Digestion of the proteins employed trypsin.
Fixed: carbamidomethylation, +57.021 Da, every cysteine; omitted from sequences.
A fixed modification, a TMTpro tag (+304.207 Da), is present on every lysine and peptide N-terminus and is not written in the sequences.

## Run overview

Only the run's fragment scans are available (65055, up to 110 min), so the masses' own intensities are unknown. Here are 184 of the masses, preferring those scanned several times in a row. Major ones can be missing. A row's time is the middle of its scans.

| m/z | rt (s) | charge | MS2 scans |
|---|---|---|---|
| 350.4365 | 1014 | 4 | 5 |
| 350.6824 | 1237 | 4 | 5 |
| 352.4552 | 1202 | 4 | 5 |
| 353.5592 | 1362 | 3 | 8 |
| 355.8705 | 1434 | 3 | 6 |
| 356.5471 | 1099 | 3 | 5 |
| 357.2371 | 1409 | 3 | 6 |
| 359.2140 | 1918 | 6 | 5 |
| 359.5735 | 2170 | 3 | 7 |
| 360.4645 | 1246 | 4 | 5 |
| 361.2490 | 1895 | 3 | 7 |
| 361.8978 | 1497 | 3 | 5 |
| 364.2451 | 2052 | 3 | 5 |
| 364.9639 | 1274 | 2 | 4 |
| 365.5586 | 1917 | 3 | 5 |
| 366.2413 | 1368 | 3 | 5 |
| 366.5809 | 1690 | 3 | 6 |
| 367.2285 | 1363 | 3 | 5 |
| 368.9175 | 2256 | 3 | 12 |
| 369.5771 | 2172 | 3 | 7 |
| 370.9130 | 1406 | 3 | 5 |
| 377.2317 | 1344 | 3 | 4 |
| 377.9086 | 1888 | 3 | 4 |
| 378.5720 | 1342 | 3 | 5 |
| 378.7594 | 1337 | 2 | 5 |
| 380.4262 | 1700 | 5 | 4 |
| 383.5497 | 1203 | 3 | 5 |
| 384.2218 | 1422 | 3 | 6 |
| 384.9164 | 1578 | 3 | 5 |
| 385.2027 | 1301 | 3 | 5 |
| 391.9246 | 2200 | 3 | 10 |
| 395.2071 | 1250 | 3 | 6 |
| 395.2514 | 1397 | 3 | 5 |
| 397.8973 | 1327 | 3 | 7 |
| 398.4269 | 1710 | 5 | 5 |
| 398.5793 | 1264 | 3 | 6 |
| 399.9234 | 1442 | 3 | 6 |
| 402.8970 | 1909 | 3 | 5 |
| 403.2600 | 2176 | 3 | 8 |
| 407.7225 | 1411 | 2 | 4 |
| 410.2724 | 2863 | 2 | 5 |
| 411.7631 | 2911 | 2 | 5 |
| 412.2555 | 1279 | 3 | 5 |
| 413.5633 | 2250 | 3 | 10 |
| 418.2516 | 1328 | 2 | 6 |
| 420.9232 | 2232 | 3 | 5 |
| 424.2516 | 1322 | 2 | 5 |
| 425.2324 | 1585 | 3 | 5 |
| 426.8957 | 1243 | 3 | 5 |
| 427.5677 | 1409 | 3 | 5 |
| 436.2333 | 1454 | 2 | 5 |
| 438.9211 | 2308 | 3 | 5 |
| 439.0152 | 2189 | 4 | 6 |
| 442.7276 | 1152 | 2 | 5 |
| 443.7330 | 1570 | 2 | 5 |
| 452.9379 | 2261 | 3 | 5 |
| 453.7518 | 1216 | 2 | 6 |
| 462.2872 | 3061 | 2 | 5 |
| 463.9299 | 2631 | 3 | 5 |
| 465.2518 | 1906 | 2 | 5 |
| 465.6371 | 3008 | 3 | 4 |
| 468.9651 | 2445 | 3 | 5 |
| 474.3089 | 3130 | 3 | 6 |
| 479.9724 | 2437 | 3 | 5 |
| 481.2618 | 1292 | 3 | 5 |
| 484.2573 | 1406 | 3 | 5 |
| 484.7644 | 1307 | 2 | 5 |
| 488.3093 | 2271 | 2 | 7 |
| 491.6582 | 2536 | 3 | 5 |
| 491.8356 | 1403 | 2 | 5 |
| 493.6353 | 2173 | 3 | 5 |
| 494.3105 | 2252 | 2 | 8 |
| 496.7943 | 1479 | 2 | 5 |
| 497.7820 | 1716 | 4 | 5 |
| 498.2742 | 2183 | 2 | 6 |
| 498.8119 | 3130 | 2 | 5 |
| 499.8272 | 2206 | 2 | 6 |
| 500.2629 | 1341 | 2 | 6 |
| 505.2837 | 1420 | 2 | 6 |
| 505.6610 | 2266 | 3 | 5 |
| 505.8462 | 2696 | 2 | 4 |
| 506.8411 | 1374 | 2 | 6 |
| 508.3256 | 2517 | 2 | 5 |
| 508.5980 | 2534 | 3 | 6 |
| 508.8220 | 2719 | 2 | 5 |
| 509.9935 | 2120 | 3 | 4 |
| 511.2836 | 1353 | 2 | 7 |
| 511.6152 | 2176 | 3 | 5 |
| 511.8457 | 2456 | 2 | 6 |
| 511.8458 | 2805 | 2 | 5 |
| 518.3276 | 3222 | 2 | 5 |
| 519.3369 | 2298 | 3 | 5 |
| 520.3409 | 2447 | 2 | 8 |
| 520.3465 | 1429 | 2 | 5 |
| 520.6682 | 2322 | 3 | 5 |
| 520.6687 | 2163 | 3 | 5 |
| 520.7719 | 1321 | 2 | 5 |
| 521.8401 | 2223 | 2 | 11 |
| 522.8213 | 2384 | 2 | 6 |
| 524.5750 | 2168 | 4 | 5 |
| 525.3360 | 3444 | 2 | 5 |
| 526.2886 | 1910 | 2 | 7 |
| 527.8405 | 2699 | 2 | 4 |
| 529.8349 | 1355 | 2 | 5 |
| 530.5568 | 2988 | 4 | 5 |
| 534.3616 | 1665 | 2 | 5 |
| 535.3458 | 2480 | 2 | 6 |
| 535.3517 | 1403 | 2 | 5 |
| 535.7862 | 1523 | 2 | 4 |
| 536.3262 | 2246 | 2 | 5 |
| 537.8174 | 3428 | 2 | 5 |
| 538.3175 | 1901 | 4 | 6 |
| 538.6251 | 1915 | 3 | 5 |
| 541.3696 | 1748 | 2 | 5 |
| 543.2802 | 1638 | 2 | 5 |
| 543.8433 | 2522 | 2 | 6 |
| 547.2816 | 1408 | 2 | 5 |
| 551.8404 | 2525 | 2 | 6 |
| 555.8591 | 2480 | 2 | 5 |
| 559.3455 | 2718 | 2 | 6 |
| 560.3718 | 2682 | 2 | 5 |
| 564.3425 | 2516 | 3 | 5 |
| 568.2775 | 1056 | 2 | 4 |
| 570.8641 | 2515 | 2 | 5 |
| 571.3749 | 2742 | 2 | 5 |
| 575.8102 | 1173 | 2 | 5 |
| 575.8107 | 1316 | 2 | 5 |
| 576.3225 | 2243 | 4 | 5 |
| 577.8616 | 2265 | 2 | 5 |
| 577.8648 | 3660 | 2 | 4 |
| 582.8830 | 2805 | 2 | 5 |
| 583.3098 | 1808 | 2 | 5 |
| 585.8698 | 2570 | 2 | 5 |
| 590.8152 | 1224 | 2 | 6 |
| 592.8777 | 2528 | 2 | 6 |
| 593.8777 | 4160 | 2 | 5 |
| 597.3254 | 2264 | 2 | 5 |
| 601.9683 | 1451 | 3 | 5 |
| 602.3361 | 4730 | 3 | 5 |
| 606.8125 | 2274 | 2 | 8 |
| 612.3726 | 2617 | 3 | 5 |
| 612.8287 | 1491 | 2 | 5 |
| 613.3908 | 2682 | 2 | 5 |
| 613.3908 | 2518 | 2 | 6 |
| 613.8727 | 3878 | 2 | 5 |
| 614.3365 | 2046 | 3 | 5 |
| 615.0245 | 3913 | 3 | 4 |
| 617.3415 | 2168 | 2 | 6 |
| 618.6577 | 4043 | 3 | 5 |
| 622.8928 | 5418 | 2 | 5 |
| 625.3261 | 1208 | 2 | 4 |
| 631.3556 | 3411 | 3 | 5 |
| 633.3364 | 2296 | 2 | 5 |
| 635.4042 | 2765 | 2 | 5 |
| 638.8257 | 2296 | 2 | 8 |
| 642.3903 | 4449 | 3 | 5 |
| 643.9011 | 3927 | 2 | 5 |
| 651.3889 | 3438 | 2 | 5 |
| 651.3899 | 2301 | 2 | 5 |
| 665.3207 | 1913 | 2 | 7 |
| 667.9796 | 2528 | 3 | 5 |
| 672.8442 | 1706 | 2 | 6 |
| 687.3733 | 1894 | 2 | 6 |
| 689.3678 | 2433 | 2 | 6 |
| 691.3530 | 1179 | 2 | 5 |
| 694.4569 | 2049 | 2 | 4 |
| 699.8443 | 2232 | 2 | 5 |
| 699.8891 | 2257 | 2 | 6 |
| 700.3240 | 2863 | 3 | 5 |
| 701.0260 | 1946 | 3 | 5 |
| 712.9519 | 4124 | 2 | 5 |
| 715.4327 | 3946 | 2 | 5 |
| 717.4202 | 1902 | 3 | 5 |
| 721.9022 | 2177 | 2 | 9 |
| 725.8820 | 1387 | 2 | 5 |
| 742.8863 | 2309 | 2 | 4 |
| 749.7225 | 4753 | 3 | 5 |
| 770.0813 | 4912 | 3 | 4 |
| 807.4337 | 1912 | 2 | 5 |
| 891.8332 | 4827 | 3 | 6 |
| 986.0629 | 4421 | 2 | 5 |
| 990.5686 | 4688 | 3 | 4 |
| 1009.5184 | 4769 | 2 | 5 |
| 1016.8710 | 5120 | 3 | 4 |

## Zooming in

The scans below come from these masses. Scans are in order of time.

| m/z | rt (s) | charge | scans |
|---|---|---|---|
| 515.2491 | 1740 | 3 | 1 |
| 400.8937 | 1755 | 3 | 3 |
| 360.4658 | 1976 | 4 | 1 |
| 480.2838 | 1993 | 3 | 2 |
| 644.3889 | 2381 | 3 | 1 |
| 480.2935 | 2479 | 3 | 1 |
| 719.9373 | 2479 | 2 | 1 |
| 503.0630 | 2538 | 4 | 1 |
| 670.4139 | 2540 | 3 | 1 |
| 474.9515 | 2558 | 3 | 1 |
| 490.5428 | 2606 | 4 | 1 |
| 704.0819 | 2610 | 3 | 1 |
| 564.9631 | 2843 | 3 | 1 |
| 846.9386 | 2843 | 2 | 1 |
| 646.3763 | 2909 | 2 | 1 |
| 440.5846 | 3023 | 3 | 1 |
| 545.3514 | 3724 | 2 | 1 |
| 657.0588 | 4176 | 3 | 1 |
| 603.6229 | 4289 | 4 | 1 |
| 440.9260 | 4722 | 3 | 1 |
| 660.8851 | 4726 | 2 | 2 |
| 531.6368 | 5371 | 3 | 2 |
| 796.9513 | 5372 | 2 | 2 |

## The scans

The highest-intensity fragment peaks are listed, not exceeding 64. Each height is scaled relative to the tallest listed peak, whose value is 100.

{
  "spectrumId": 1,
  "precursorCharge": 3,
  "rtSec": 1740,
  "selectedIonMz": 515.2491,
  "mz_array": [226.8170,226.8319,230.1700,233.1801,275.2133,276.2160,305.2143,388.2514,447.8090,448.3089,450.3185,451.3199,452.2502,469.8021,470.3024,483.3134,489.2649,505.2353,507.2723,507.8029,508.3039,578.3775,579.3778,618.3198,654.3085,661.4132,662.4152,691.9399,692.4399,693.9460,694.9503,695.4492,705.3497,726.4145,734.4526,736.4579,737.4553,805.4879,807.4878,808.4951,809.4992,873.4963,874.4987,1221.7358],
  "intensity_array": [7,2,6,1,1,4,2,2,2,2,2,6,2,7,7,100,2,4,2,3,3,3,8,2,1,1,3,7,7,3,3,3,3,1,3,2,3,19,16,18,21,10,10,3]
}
Best candidate: DSM[+15.9949]GQSLSGGER
Conf.: 90%
Lower-ranked matches: none close
Fragment assignments:
whole tag: 305.2143
b2-H2O: 489.2649
y5: 505.2353
b2: 507.2723
y6: 618.3198
b3: 654.3085
y7: 705.3497

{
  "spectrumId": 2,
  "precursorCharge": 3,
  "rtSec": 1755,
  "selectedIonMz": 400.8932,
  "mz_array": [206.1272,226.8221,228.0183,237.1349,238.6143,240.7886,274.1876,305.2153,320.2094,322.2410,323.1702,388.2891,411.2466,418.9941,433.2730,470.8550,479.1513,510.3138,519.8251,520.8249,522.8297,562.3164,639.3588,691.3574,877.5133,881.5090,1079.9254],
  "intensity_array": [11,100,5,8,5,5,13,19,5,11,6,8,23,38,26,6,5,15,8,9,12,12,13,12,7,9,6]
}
Best candidate: QEEVHVR
Conf.: 99%
Lower-ranked matches: none close
Fragment assignments:
y3^2: 206.1272
y2: 274.1876
whole tag: 305.2153
y3: 411.2466
b1: 433.2730
y4: 510.3138
b2: 562.3164
y5: 639.3588
b3: 691.3574

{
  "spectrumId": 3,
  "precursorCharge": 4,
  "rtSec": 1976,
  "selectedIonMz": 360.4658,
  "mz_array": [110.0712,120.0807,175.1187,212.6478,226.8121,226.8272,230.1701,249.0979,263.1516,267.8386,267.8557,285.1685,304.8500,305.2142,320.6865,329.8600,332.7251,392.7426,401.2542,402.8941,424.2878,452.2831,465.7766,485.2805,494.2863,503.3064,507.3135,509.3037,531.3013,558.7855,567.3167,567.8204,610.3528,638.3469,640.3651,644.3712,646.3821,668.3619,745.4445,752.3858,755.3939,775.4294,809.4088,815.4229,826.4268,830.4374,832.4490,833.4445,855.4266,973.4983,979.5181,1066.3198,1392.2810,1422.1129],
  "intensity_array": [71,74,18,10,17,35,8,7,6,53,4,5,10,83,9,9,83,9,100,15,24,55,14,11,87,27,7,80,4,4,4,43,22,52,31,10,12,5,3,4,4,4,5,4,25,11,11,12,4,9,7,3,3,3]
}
Best candidate: FGEHGKR
Conf.: 98%
Lower-ranked matches: none close
Fragment assignments:
imm H: 110.0712
imm F: 120.0807
y1: 175.1187
y4^3: 267.8386
whole tag: 305.2142
y6^3: 329.8600
y3^2: 332.7251
y4-NH3^2: 392.7426
y4^2: 401.2542
a1: 424.2878
b1: 452.2831
y5^2: 465.7766
y6-H2O^2: 485.2805
y6^2: 494.2863
b2: 509.3037
a3: 610.3528
b3: 638.3469

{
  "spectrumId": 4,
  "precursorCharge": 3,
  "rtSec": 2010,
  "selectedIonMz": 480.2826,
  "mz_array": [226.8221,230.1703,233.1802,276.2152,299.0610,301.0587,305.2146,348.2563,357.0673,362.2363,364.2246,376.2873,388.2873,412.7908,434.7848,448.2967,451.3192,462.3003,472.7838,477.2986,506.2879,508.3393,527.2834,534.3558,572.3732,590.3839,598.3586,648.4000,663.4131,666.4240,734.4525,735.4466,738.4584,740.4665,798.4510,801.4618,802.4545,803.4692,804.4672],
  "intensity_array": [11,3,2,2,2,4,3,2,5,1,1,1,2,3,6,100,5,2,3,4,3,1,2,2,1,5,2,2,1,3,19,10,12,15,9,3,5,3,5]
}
Best candidate: ATLHNM[+15.9949]K
Conf.: 90%
Lower-ranked matches: none close
Fragment assignments:
whole tag: 305.2146
a1: 348.2563
b4^2: 364.2246
y1: 451.3192
b2: 477.2986
y2-CH4SO: 534.3558
b3-H2O: 572.3732
b3: 590.3839
y2: 598.3586
y3-CH4SO: 648.4000

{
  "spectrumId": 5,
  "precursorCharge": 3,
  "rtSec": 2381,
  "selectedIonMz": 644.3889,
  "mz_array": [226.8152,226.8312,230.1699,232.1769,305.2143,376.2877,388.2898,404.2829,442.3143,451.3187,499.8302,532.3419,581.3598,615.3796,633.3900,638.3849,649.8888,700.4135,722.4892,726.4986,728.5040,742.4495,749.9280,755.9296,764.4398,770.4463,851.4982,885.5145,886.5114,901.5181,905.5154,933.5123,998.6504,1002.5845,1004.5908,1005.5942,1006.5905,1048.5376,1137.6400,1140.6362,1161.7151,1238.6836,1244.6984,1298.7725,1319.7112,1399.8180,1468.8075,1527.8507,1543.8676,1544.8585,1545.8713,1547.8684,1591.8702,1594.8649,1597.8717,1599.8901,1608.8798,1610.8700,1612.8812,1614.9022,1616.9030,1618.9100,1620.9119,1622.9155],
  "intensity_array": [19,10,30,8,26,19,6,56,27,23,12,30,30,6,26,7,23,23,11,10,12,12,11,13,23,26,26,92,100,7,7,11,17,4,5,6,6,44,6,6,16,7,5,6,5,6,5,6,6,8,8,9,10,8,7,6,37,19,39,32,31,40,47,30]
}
Best candidate: VQTHYDKK
Conf.: 99%
Lower-ranked matches: none close
Fragment assignments:
whole tag: 305.2143
a1: 376.2877
b1: 404.2829
y2^2: 442.3143
y1: 451.3187
y3^2: 499.8302
b2: 532.3419
y4^2: 581.3598
b3-H2O: 615.3796
b3: 633.3900
prec-H2O^3: 638.3849
y5^2: 649.8888
y6^2: 700.4135
a4: 742.4495
y7-NH3^2: 755.9296
y7^2: 764.4398
b4: 770.4463
a5: 905.5154
b5: 933.5123
y3: 998.6504
b6: 1048.5376
y4: 1161.7151
y5: 1298.7725
y6: 1399.8180

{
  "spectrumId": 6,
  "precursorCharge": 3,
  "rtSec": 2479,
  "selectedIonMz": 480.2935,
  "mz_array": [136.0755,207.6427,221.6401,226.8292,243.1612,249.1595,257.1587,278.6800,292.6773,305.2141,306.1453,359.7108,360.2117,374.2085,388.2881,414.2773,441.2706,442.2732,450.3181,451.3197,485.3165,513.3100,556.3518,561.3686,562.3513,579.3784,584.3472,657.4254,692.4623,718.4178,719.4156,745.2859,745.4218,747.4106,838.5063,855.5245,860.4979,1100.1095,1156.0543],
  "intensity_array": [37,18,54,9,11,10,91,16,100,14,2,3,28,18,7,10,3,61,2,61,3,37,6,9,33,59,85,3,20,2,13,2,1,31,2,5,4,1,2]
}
Best candidate: HAAYIQK
Conf.: 99%
Lower-ranked matches: none close
Fragment assignments:
imm Y: 136.0755
b1^2: 221.6401
b2^2: 257.1587
b3^2: 292.6773
whole tag: 305.2141
int AAY: 306.1453
b4^2: 374.2085
a1: 414.2773
b1: 442.2732
y1: 451.3197
a2: 485.3165
b2: 513.3100
a3: 556.3518
y2-H2O: 561.3686
y2-NH3: 562.3513
y2: 579.3784
b3: 584.3472
y3: 692.4623
a4: 719.4156
b4: 747.4106
y4-NH3: 838.5063
y4: 855.5245
b5: 860.4979

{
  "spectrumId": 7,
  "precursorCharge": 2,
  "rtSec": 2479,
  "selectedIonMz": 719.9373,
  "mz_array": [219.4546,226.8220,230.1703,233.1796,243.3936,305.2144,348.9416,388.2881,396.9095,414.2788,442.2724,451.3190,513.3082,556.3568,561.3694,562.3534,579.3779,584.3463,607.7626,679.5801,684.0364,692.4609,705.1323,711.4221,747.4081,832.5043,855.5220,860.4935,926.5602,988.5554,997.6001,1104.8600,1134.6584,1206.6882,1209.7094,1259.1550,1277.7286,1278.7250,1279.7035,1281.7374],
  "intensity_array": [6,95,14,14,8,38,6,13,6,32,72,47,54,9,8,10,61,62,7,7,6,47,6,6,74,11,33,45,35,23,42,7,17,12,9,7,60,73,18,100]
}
Same neutral mass as scan 6, in a different charge state and at about the same time. Shared peaks include that scan's b2, b3, b4, b5, y1, y2, y3 and y4.
Best candidate: HAAYIQK
Conf.: 99%
Lower-ranked matches: none close
Fragment assignments:
whole tag: 305.2144
a1: 414.2788
b1: 442.2724
y1: 451.3190
b2: 513.3082
a3: 556.3568
y2-H2O: 561.3694
y2-NH3: 562.3534
y2: 579.3779
b3: 584.3463
y3: 692.4609
prec-NH3^2: 711.4221
b4: 747.4081
y4: 855.5220
b5: 860.4935
y5: 926.5602
b6: 988.5554
y6: 997.6001

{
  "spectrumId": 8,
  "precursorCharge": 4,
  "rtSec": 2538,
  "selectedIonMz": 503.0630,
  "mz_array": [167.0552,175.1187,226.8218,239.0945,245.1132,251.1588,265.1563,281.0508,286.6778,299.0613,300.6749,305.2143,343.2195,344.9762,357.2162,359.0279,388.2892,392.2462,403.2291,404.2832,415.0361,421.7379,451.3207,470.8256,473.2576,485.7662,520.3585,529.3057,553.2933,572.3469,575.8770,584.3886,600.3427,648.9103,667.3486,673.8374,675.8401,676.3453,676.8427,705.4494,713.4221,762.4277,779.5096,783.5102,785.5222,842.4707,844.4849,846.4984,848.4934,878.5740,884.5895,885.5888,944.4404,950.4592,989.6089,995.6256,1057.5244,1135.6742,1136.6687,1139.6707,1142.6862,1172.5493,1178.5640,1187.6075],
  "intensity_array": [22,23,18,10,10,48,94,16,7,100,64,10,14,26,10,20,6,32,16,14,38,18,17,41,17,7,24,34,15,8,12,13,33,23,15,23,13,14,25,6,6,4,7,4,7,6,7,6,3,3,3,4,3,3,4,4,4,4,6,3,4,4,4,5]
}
Best candidate: SHAIEQVGKK
Conf.: 99%
Lower-ranked matches: none close
Fragment assignments:
b2^2: 265.1563
b3^2: 300.6749
whole tag: 305.2143
b4^2: 357.2162
b1: 392.2462
b5^2: 421.7379
y1: 451.3207
y3^2: 470.8256
b6^2: 485.7662
y4^2: 520.3585
b2: 529.3057
a3: 572.3469
y5-NH3^2: 575.8770
y5^2: 584.3886
b3: 600.3427
y6^2: 648.9103
y7^2: 705.4494
b4: 713.4221
b5: 842.4707

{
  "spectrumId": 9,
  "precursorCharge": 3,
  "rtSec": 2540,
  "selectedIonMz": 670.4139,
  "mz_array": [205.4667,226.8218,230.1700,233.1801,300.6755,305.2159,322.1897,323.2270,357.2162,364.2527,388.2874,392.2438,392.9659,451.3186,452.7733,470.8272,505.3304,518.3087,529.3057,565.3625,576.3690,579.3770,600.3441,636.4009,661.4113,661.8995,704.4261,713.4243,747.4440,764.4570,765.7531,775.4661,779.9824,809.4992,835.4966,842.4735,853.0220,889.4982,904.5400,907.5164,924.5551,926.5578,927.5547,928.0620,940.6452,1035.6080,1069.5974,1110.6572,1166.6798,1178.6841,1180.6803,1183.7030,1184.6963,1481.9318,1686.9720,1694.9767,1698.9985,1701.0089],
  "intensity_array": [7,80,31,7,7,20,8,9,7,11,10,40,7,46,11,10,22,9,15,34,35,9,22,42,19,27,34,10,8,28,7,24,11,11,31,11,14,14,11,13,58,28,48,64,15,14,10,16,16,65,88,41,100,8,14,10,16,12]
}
Same neutral mass as scan 8, at another charge and at about the same time. Recurring here: that scan's b2, b3, b3^2, b4, b4^2, b5, y1 and y3^2.
Best candidate: SHAIEQVGKK
Conf.: 99%
Lower-ranked matches: none close
Fragment assignments:
b3^2: 300.6755
whole tag: 305.2159
b4^2: 357.2162
a1: 364.2527
b1: 392.2438
y1: 451.3186
y3^2: 470.8272
b2: 529.3057
b3: 600.3441
b4: 713.4243
y9^2: 809.4992
b5: 842.4735
y3: 940.6452
b7: 1069.5974

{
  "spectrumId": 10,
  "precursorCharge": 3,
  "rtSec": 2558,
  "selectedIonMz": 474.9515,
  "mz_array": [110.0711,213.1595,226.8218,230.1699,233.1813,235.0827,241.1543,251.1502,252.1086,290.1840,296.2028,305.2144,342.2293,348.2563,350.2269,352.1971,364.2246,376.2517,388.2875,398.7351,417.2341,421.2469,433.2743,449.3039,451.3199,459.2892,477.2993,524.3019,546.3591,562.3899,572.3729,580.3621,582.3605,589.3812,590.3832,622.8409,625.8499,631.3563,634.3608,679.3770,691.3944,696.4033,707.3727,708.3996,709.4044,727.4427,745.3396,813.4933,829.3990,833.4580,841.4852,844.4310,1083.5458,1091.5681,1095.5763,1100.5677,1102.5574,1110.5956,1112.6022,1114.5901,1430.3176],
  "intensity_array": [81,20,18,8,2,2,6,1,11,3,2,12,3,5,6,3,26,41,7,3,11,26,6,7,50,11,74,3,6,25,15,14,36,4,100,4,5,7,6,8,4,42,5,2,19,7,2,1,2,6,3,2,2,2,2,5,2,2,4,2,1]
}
Relative to scan 4, the neutral mass is about 15.99 Da lighter. The peaks in common include scan 4's b2, b3, b4^2 and y1. Shifted by that mass: scan 4's y2 to 582.3605.
Best candidate: ATLHNMK
Conf.: 99%
Lower-ranked matches: none close
Fragment assignments:
imm H: 110.0711
int LH: 251.1502
int HN: 252.1086
whole tag: 305.2144
a1: 348.2563
int TLH: 352.1971
b4^2: 364.2246
b1: 376.2517
y4^2: 417.2341
b5^2: 421.2469
a2: 449.3039
y1: 451.3199
b2-H2O: 459.2892
b2: 477.2993
y6^2: 524.3019
a3: 562.3899
b3-H2O: 572.3729
y2: 582.3605
b3: 590.3832
y3-NH3: 679.3770
y3: 696.4033
b4: 727.4427
a5: 813.4933
y4: 833.4580
b5: 841.4852

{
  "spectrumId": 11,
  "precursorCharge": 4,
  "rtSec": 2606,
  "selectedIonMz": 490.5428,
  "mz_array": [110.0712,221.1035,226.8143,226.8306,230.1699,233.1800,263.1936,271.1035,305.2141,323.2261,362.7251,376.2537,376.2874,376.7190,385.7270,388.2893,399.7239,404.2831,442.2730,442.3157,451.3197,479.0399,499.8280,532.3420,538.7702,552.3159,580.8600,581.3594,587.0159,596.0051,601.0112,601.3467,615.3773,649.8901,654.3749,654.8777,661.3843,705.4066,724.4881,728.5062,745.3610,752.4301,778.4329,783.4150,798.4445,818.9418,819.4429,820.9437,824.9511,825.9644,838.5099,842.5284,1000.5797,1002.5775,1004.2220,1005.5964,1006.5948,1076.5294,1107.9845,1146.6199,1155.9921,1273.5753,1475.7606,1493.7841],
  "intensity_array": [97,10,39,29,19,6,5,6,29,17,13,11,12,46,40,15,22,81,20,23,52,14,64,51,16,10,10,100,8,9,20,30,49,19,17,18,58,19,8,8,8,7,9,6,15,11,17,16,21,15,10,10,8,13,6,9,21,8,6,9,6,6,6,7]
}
Compared with scan 5, the neutral mass is about 28.00 Da heavier. Recurring here: scan 5's b1, b2, y1, y2^2, y3^2, y4^2 and y5^2. Shifted by that mass, divided by the ion's charge: that scan's b3 to 661.3843, b4 to 798.4445, b6 to 1076.5294, y7^2 to 778.4329.
Best candidate: VQT[+27.9949]HYDKK
Conf.: 90%
Lower-ranked matches: none close
Fragment assignments:
imm H: 110.0712
whole tag: 305.2141
a1: 376.2874
b4^2: 399.7239
b1: 404.2831
y2^2: 442.3157
y1: 451.3197
y3^2: 499.8280
b2: 532.3420
b6^2: 538.7702
y4^2: 581.3594
y5^2: 649.8901
b3: 661.3843
y6-H2O^2: 705.4066
y7^2: 778.4329
b4: 798.4445
b6: 1076.5294

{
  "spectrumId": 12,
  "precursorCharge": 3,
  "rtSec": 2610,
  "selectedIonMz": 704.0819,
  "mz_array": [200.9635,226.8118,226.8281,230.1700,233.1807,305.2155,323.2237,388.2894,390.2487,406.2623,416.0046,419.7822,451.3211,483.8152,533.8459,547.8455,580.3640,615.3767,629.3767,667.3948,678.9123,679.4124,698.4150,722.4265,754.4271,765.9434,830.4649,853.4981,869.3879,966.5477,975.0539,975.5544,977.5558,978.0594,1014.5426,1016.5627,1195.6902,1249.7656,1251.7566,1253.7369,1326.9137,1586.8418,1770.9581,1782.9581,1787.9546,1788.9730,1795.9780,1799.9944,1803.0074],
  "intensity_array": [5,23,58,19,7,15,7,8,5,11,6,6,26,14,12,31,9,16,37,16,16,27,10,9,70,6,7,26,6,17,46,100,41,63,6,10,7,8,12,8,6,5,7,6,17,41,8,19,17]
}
Best candidate: TKQQYVSSEK
Conf.: 99%
Lower-ranked matches: none close
Fragment assignments:
whole tag: 305.2155
b1: 406.2623
b2^2: 419.7822
y1: 451.3211
b3^2: 483.8152
b4^2: 547.8455
y2: 580.3640
b5^2: 629.3767
y3: 667.3948
b6^2: 678.9123
b6^2 M+1: 679.4124
b7^2: 722.4265
y4: 754.4271
b8^2: 765.9434
b9^2: 830.4649
y5: 853.4981
y6: 1016.5627

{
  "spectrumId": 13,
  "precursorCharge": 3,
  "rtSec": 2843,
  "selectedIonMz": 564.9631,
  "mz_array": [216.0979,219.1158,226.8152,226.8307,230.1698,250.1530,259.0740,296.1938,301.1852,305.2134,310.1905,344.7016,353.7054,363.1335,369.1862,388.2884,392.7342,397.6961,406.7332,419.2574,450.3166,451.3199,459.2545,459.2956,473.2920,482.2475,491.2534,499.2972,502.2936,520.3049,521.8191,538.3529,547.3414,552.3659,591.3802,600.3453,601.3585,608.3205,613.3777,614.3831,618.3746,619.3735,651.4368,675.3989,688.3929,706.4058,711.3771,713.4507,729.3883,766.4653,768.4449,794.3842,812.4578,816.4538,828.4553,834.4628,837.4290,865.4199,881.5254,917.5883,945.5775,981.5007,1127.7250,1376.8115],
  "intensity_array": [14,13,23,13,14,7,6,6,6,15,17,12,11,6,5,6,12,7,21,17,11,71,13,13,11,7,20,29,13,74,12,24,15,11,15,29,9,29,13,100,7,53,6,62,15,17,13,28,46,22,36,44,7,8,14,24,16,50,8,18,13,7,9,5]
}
Best candidate: TSDEGAVETPLNR
Conf.: 99%
Lower-ranked matches: none close
Fragment assignments:
y4^2: 250.1530
whole tag: 305.2134
y4: 499.2972
y5: 600.3453
b3: 608.3205
y6-H2O: 711.3771
y6: 729.3883
b5: 794.3842
y7: 828.4553
a6: 837.4290
b6: 865.4199
Probably mixed in: NTVSQM[+15.9949]VYK (3+, m/z 565.32): y1 451.3199, b2 520.3049, y2 614.3831, b3 619.3735, b4 706.4058, y3 713.4507, b5 834.4628, b6 981.5007

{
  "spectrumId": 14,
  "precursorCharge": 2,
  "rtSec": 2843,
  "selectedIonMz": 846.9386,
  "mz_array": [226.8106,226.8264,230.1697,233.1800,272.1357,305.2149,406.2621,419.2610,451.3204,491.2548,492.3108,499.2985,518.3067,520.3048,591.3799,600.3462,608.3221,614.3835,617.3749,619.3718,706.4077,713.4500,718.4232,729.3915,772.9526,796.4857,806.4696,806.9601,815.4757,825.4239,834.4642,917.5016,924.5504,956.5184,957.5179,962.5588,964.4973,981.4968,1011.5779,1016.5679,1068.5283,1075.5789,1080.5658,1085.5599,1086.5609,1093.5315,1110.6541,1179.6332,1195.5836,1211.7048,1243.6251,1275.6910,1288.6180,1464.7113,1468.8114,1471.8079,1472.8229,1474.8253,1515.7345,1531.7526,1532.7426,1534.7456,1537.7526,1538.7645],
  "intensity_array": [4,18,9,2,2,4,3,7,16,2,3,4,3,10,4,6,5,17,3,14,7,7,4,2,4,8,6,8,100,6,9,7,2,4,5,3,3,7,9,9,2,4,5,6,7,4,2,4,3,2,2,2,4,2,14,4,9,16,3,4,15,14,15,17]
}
Same neutral mass as scan 13, in a different charge state and at about the same time. The peaks in common include that scan's b3, y4, y5 and y6.
Best candidate: TSDEGAVETPLNR
Conf.: 90%
Lower-ranked matches: none close
Fragment assignments:
y2-NH3: 272.1357
whole tag: 305.2149
b1: 406.2621
y4: 499.2985
y5: 600.3462
b3: 608.3221
y6: 729.3915
y9: 956.5184
y9 M+1: 957.5179
b7: 964.4973
y10-NH3: 1068.5283
y10: 1085.5599
y10 M+1: 1086.5609
b8: 1093.5315
Probably mixed in: NTVSQM[+15.9949]VYK (2+, m/z 847.47): y1 451.3204, b2 520.3048, y2 614.3835, b3 619.3718, b4 706.4077, y3 713.4500, b5 834.4642, b6 981.4968, y6 1075.5789, b7 1080.5658, b8 1243.6251, y8 1275.6910

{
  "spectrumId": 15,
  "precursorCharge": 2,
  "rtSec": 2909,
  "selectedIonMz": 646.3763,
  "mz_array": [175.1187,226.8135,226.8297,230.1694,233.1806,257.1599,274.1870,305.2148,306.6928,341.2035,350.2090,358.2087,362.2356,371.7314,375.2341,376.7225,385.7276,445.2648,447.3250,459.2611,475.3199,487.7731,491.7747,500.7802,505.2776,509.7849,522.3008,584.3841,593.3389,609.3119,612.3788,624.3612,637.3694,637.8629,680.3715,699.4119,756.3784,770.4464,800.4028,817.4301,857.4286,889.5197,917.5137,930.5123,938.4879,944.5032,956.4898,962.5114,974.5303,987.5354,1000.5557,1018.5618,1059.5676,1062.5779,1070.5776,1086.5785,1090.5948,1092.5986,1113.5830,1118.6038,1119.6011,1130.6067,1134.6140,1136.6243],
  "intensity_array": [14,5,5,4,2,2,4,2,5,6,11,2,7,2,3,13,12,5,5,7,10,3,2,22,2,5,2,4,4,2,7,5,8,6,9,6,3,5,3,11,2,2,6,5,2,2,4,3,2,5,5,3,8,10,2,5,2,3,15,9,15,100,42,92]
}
Best candidate: GLHSAFTVR
Conf.: 99%
Lower-ranked matches: none close
Fragment assignments:
y1: 175.1187
y2-NH3: 257.1599
y2: 274.1870
whole tag: 305.2148
b4-H2O^2: 341.2035
b4^2: 350.2090
y3-NH3: 358.2087
b1: 362.2356
y3: 375.2341
b5-H2O^2: 376.7225
b5^2: 385.7276
a2: 447.3250
b6^2: 459.2611
b2: 475.3199
b7-H2O^2: 500.7802
y4-NH3: 505.2776
b7^2: 509.7849
y4: 522.3008
a3: 584.3841
y5: 593.3389
b3: 612.3788
prec-H2O^2: 637.3694
prec-NH3^2: 637.8629
y6: 680.3715
b4: 699.4119
b5: 770.4464
y7-NH3: 800.4028
y7: 817.4301
a6: 889.5197
b6: 917.5137
y8: 930.5123
b7-H2O: 1000.5557
b7: 1018.5618

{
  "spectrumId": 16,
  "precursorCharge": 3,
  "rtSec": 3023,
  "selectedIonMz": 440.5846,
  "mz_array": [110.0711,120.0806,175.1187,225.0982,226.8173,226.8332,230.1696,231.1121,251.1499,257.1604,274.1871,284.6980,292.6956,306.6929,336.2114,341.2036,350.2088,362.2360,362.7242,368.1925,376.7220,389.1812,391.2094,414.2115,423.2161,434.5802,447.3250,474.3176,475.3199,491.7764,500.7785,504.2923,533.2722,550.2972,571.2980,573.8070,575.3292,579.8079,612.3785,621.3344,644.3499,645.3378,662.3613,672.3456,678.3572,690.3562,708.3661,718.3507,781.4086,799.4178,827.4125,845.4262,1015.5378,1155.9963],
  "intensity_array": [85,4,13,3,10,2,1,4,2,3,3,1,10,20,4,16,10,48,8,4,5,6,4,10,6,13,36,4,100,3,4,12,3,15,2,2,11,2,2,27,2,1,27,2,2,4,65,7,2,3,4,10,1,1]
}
Compared with scan 15, this peptide measures about 27.99 Da heavier. The peaks in common include scan 15's b1, b2, b3, b4^2, y1 and y2. Moved by the same mass: scan 15's y4 to 550.2972, y5 to 621.3344, y6 to 708.3661, y7 to 845.4262.
Best candidate: GLHSAFT[+27.9949]VR
Conf.: 90%
Lower-ranked matches: none close
Fragment assignments:
imm H: 110.0711
imm F: 120.0806
y1: 175.1187
int HS: 225.0982
int LH: 251.1499
y2-NH3: 257.1604
y2: 274.1871
b3^2: 306.6929
b4-H2O^2: 341.2036
b4^2: 350.2088
b1: 362.2360
b5-H2O^2: 376.7220
y7-H2O^2: 414.2115
y7^2: 423.2161
prec-H2O^3: 434.5802
a2: 447.3250
b2: 475.3199
y4-NH3: 533.2722
y4: 550.2972
b3: 612.3785
y5: 621.3344
y6-H2O: 690.3562
y6: 708.3661
y7-H2O: 827.4125
y7: 845.4262

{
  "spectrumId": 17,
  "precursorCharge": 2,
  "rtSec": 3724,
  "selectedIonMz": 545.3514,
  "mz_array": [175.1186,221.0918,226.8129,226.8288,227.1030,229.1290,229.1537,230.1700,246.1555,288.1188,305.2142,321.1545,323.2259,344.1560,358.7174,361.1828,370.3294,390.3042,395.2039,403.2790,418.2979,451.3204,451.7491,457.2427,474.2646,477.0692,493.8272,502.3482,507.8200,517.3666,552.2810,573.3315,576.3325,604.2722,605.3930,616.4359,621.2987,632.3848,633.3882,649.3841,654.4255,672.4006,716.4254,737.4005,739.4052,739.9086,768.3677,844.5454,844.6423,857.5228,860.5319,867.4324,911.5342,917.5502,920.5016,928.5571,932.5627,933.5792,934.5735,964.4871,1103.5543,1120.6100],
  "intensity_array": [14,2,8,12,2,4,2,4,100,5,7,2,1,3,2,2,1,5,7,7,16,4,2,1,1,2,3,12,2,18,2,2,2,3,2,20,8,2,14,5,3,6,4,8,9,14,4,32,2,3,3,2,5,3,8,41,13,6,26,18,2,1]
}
Best candidate: IVVIDAR
Conf.: 99%
Lower-ranked matches: none close
Fragment assignments:
y1: 175.1186
y2-NH3: 229.1290
y2: 246.1555
whole tag: 305.2142
y3-NH3: 344.1560
y3: 361.1828
a1: 390.3042
b1: 418.2979
y4-NH3: 457.2427
y4: 474.2646
b2: 517.3666
y5: 573.3315
b3: 616.4359
y6: 672.4006
b5: 844.5454

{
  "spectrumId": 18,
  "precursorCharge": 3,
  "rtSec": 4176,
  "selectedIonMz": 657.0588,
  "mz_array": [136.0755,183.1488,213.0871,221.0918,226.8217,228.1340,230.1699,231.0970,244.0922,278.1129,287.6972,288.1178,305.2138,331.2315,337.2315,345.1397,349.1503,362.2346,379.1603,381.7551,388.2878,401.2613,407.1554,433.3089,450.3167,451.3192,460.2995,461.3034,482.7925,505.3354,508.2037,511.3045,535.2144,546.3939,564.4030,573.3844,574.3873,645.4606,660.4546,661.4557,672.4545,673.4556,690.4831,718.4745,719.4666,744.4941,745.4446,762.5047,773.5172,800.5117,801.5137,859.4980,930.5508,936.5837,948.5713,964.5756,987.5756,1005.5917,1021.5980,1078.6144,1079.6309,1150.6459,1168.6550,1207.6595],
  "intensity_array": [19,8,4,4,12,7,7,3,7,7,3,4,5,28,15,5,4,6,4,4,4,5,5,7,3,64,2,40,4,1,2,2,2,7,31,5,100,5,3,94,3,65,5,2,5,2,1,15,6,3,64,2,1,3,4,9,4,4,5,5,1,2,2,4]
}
Best candidate: GVIVQYGGQ[+0.9840]TPLK
Conf.: 99%
Lower-ranked matches: none close
Fragment assignments:
imm Y: 136.0755
int Q[+0.9840]T-H2O: 213.0871
int YG: 221.0918
int VQ: 228.1340
int Q[+0.9840]T: 231.0970
int GGQ[+0.9840]: 244.0922
int YGG: 278.1129
int GQ[+0.9840]T: 288.1178
whole tag: 305.2138
y3^2: 331.2315
int GGQ[+0.9840]T: 345.1397
int QYG: 349.1503
b1: 362.2346
y4^2: 381.7551
int YGGQ[+0.9840]: 407.1554
a2: 433.3089
y1: 451.3192
b2: 461.3034
a3: 546.3939
y2: 564.4030
b3: 574.3873
a4: 645.4606
y3: 661.4557
b4: 673.4556
y4-H2O: 744.4941
y4: 762.5047
a5: 773.5172
b5: 801.5137
y6-H2O: 930.5508
a6: 936.5837
y6: 948.5713
b6: 964.5756
y7-H2O: 987.5756
y7: 1005.5917
b7: 1021.5980
b8: 1078.6144
y8-H2O: 1150.6459
y8: 1168.6550
b9: 1207.6595

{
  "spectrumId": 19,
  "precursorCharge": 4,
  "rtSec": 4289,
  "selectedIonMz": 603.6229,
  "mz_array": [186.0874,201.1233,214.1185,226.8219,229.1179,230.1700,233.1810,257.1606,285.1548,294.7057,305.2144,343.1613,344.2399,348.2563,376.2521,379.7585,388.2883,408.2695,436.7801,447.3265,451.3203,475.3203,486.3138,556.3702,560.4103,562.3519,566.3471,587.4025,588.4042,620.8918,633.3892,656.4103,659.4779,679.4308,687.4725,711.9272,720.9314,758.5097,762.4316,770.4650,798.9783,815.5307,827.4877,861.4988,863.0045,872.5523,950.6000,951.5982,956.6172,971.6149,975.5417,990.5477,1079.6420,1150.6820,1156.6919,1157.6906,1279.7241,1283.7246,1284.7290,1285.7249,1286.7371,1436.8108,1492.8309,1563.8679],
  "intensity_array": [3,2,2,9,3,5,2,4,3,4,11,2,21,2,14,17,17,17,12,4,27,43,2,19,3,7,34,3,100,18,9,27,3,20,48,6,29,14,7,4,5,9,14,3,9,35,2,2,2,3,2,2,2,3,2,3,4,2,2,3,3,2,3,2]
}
Best candidate: AVLVAGGVEAEKLDK
Conf.: 99%
Lower-ranked matches: none close
Fragment assignments:
int AGG: 186.0874
int VE-CO: 201.1233
int GGV: 214.1185
int VE: 229.1179
int VAGG: 285.1548
whole tag: 305.2144
int GGVE: 343.1613
a1: 348.2563
b1: 376.2521
a2: 447.3265
y1: 451.3203
b2: 475.3203
y4^2: 556.3702
a3: 560.4103
int EK: 562.3519
y2: 566.3471
b3: 588.4042
y5^2: 620.8918
int AEK: 633.3892
y6^2: 656.4103
a4: 659.4779
y3: 679.4308
b4: 687.4725
y7-H2O^2: 711.9272
y7^2: 720.9314
b5: 758.5097
int EAEK: 762.4316
y8^2: 770.4650
y9^2: 798.9783
b6: 815.5307
y10^2: 827.4877
y11^2: 863.0045
b7: 872.5523
b8: 971.6149

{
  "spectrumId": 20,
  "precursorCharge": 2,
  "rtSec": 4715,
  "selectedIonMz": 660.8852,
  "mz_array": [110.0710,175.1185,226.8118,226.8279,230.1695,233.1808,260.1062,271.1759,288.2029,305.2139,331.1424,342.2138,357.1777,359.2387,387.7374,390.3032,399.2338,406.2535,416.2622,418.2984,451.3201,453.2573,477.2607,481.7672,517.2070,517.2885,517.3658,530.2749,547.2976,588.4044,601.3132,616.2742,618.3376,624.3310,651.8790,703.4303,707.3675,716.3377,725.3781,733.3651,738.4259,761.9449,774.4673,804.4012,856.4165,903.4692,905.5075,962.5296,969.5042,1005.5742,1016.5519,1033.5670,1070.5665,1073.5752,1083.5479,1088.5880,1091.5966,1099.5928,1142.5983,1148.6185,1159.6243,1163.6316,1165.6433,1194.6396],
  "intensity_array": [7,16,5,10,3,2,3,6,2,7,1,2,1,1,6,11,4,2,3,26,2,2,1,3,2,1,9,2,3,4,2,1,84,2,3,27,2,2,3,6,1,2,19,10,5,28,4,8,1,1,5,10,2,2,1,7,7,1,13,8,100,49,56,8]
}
Best candidate: IVADAMGALR
Conf.: 99%
Lower-ranked matches: none close
Fragment assignments:
y1: 175.1185
int AMG: 260.1062
y2-NH3: 271.1759
y2: 288.2029
whole tag: 305.2139
int AMGA: 331.1424
y3-NH3: 342.2138
int VADA: 357.1777
y3: 359.2387
a1: 390.3032
y4-NH3: 399.2338
y4: 416.2622
b1: 418.2984
b2: 517.3658
y5-NH3: 530.2749
y5: 547.2976
b3: 588.4044
y6-NH3: 601.3132
y6: 618.3376
prec-H2O^2: 651.8790
b4: 703.4303
y7-NH3: 716.3377
y7: 733.3651
b5: 774.4673
y8: 804.4012
y9: 903.4692
b6: 905.5075
b7: 962.5296
a8: 1005.5742
b8: 1033.5670

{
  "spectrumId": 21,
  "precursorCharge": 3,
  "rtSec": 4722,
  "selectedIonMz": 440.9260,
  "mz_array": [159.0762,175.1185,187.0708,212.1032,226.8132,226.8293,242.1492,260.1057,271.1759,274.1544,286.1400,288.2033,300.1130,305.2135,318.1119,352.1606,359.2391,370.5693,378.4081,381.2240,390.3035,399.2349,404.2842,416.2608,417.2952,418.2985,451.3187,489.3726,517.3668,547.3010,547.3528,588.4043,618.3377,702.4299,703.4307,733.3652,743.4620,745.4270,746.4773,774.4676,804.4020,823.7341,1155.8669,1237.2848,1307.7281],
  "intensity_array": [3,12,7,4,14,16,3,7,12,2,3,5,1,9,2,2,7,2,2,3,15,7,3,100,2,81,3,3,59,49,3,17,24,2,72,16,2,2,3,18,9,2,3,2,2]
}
Same neutral mass as scan 20, in a different charge state and at about the same time. Shared peaks include that scan's y1, y2, y3, y4, y5, y6, y7 and y8.
Best candidate: IVADAMGALR
Conf.: 99%
Lower-ranked matches: none close
Fragment assignments:
int AD-CO: 159.0762
y1: 175.1185
int AD: 187.0708
int GAL: 242.1492
int AMG: 260.1057
y2-NH3: 271.1759
y5^2: 274.1544
int VAD: 286.1400
y2: 288.2033
whole tag: 305.2135
int DAM: 318.1119
y3: 359.2391
a1: 390.3035
y4-NH3: 399.2349
y4: 416.2608
b1: 418.2985
a2: 489.3726
b2: 517.3668
y5: 547.3010
b3: 588.4043
y6: 618.3377
b4: 703.4307
y7: 733.3652
a5: 746.4773
b5: 774.4676
y8: 804.4020

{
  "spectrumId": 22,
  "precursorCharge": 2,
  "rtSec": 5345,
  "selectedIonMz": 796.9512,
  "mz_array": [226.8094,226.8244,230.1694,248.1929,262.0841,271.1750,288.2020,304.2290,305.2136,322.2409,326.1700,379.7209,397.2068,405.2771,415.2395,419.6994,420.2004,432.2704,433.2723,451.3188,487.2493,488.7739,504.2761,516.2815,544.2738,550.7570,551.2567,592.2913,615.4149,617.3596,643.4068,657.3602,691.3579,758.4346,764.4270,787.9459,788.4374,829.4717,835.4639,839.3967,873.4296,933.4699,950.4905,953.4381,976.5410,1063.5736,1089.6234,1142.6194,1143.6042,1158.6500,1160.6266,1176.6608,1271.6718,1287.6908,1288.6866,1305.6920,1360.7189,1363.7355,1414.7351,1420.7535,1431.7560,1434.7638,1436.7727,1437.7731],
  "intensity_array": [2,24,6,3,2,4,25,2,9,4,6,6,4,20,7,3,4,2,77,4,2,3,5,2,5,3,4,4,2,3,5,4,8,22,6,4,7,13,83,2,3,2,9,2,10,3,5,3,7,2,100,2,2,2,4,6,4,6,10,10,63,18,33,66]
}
Best candidate: QPLDAFLSELR
Conf.: 99%
Lower-ranked matches: none close
Fragment assignments:
y2-NH3: 271.1750
y2: 288.2020
whole tag: 305.2136
int PLD: 326.1700
int PLDA: 397.2068
a1: 405.2771
b1: 433.2723
y4-NH3: 487.2493
y4: 504.2761
int PLDAF: 544.2738
a3: 615.4149
y5: 617.3596
b3: 643.4068
int PLDAFL: 657.3602
b4: 758.4346
y6: 764.4270
prec-H2O^2: 787.9459
prec-NH3^2: 788.4374
b5: 829.4717
y7: 835.4639
y8-NH3: 933.4699
y8: 950.4905
b6: 976.5410
y9: 1063.5736
b7: 1089.6234
y10-H2O: 1142.6194
y10-NH3: 1143.6042
b8-H2O: 1158.6500
y10: 1160.6266
b8: 1176.6608
b9-H2O: 1287.6908
b9-H2O M+1: 1288.6866
b9: 1305.6920

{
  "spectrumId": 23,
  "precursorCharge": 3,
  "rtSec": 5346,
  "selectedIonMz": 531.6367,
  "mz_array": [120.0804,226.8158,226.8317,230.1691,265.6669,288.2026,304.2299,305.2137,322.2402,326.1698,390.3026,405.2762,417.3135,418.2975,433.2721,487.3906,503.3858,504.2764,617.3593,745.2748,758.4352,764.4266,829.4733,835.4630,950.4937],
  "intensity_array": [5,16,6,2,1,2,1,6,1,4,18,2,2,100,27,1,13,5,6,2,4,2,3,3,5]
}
Same neutral mass as scan 22, in a different charge state and at about the same time. Recurring here: scan 22's b4, b5, y2, y4, y5, y6, y7 and y8.
Best candidate: QPLDAFLSELR
Conf.: 99%
Lower-ranked matches: none close
Fragment assignments:
imm F: 120.0804
y2: 288.2026
whole tag: 305.2137
int PLD: 326.1698
a1: 405.2762
b1: 433.2721
y4: 504.2764
y5: 617.3593
b4: 758.4352
y6: 764.4266
b5: 829.4733
y7: 835.4630
y8: 950.4937

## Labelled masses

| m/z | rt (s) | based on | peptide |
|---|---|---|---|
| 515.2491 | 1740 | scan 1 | DSM[+15.9949]GQSLSGGER |
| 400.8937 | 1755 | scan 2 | QEEVHVR |
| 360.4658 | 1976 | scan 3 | FGEHGKR |
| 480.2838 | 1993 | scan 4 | ATLHNM[+15.9949]K |
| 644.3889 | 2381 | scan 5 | VQTHYDKK |
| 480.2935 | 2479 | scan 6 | HAAYIQK |
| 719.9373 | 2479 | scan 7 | HAAYIQK |
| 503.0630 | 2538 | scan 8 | SHAIEQVGKK |
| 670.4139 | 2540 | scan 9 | SHAIEQVGKK |
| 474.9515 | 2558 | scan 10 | ATLHNMK |
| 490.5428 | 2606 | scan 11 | VQT[+27.9949]HYDKK |
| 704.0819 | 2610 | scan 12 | TKQQYVSSEK |
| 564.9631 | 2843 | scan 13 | TSDEGAVETPLNR |
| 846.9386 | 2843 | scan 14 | TSDEGAVETPLNR |
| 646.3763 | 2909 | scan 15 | GLHSAFTVR |
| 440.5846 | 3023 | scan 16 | GLHSAFT[+27.9949]VR |
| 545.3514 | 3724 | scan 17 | IVVIDAR |
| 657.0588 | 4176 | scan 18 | GVIVQYGGQ[+0.9840]TPLK |
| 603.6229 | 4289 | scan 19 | AVLVAGGVEAEKLDK |
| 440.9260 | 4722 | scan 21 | IVADAMGALR |
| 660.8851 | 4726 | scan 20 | IVADAMGALR |
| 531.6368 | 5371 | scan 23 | QPLDAFLSELR |
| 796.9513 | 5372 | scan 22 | QPLDAFLSELR |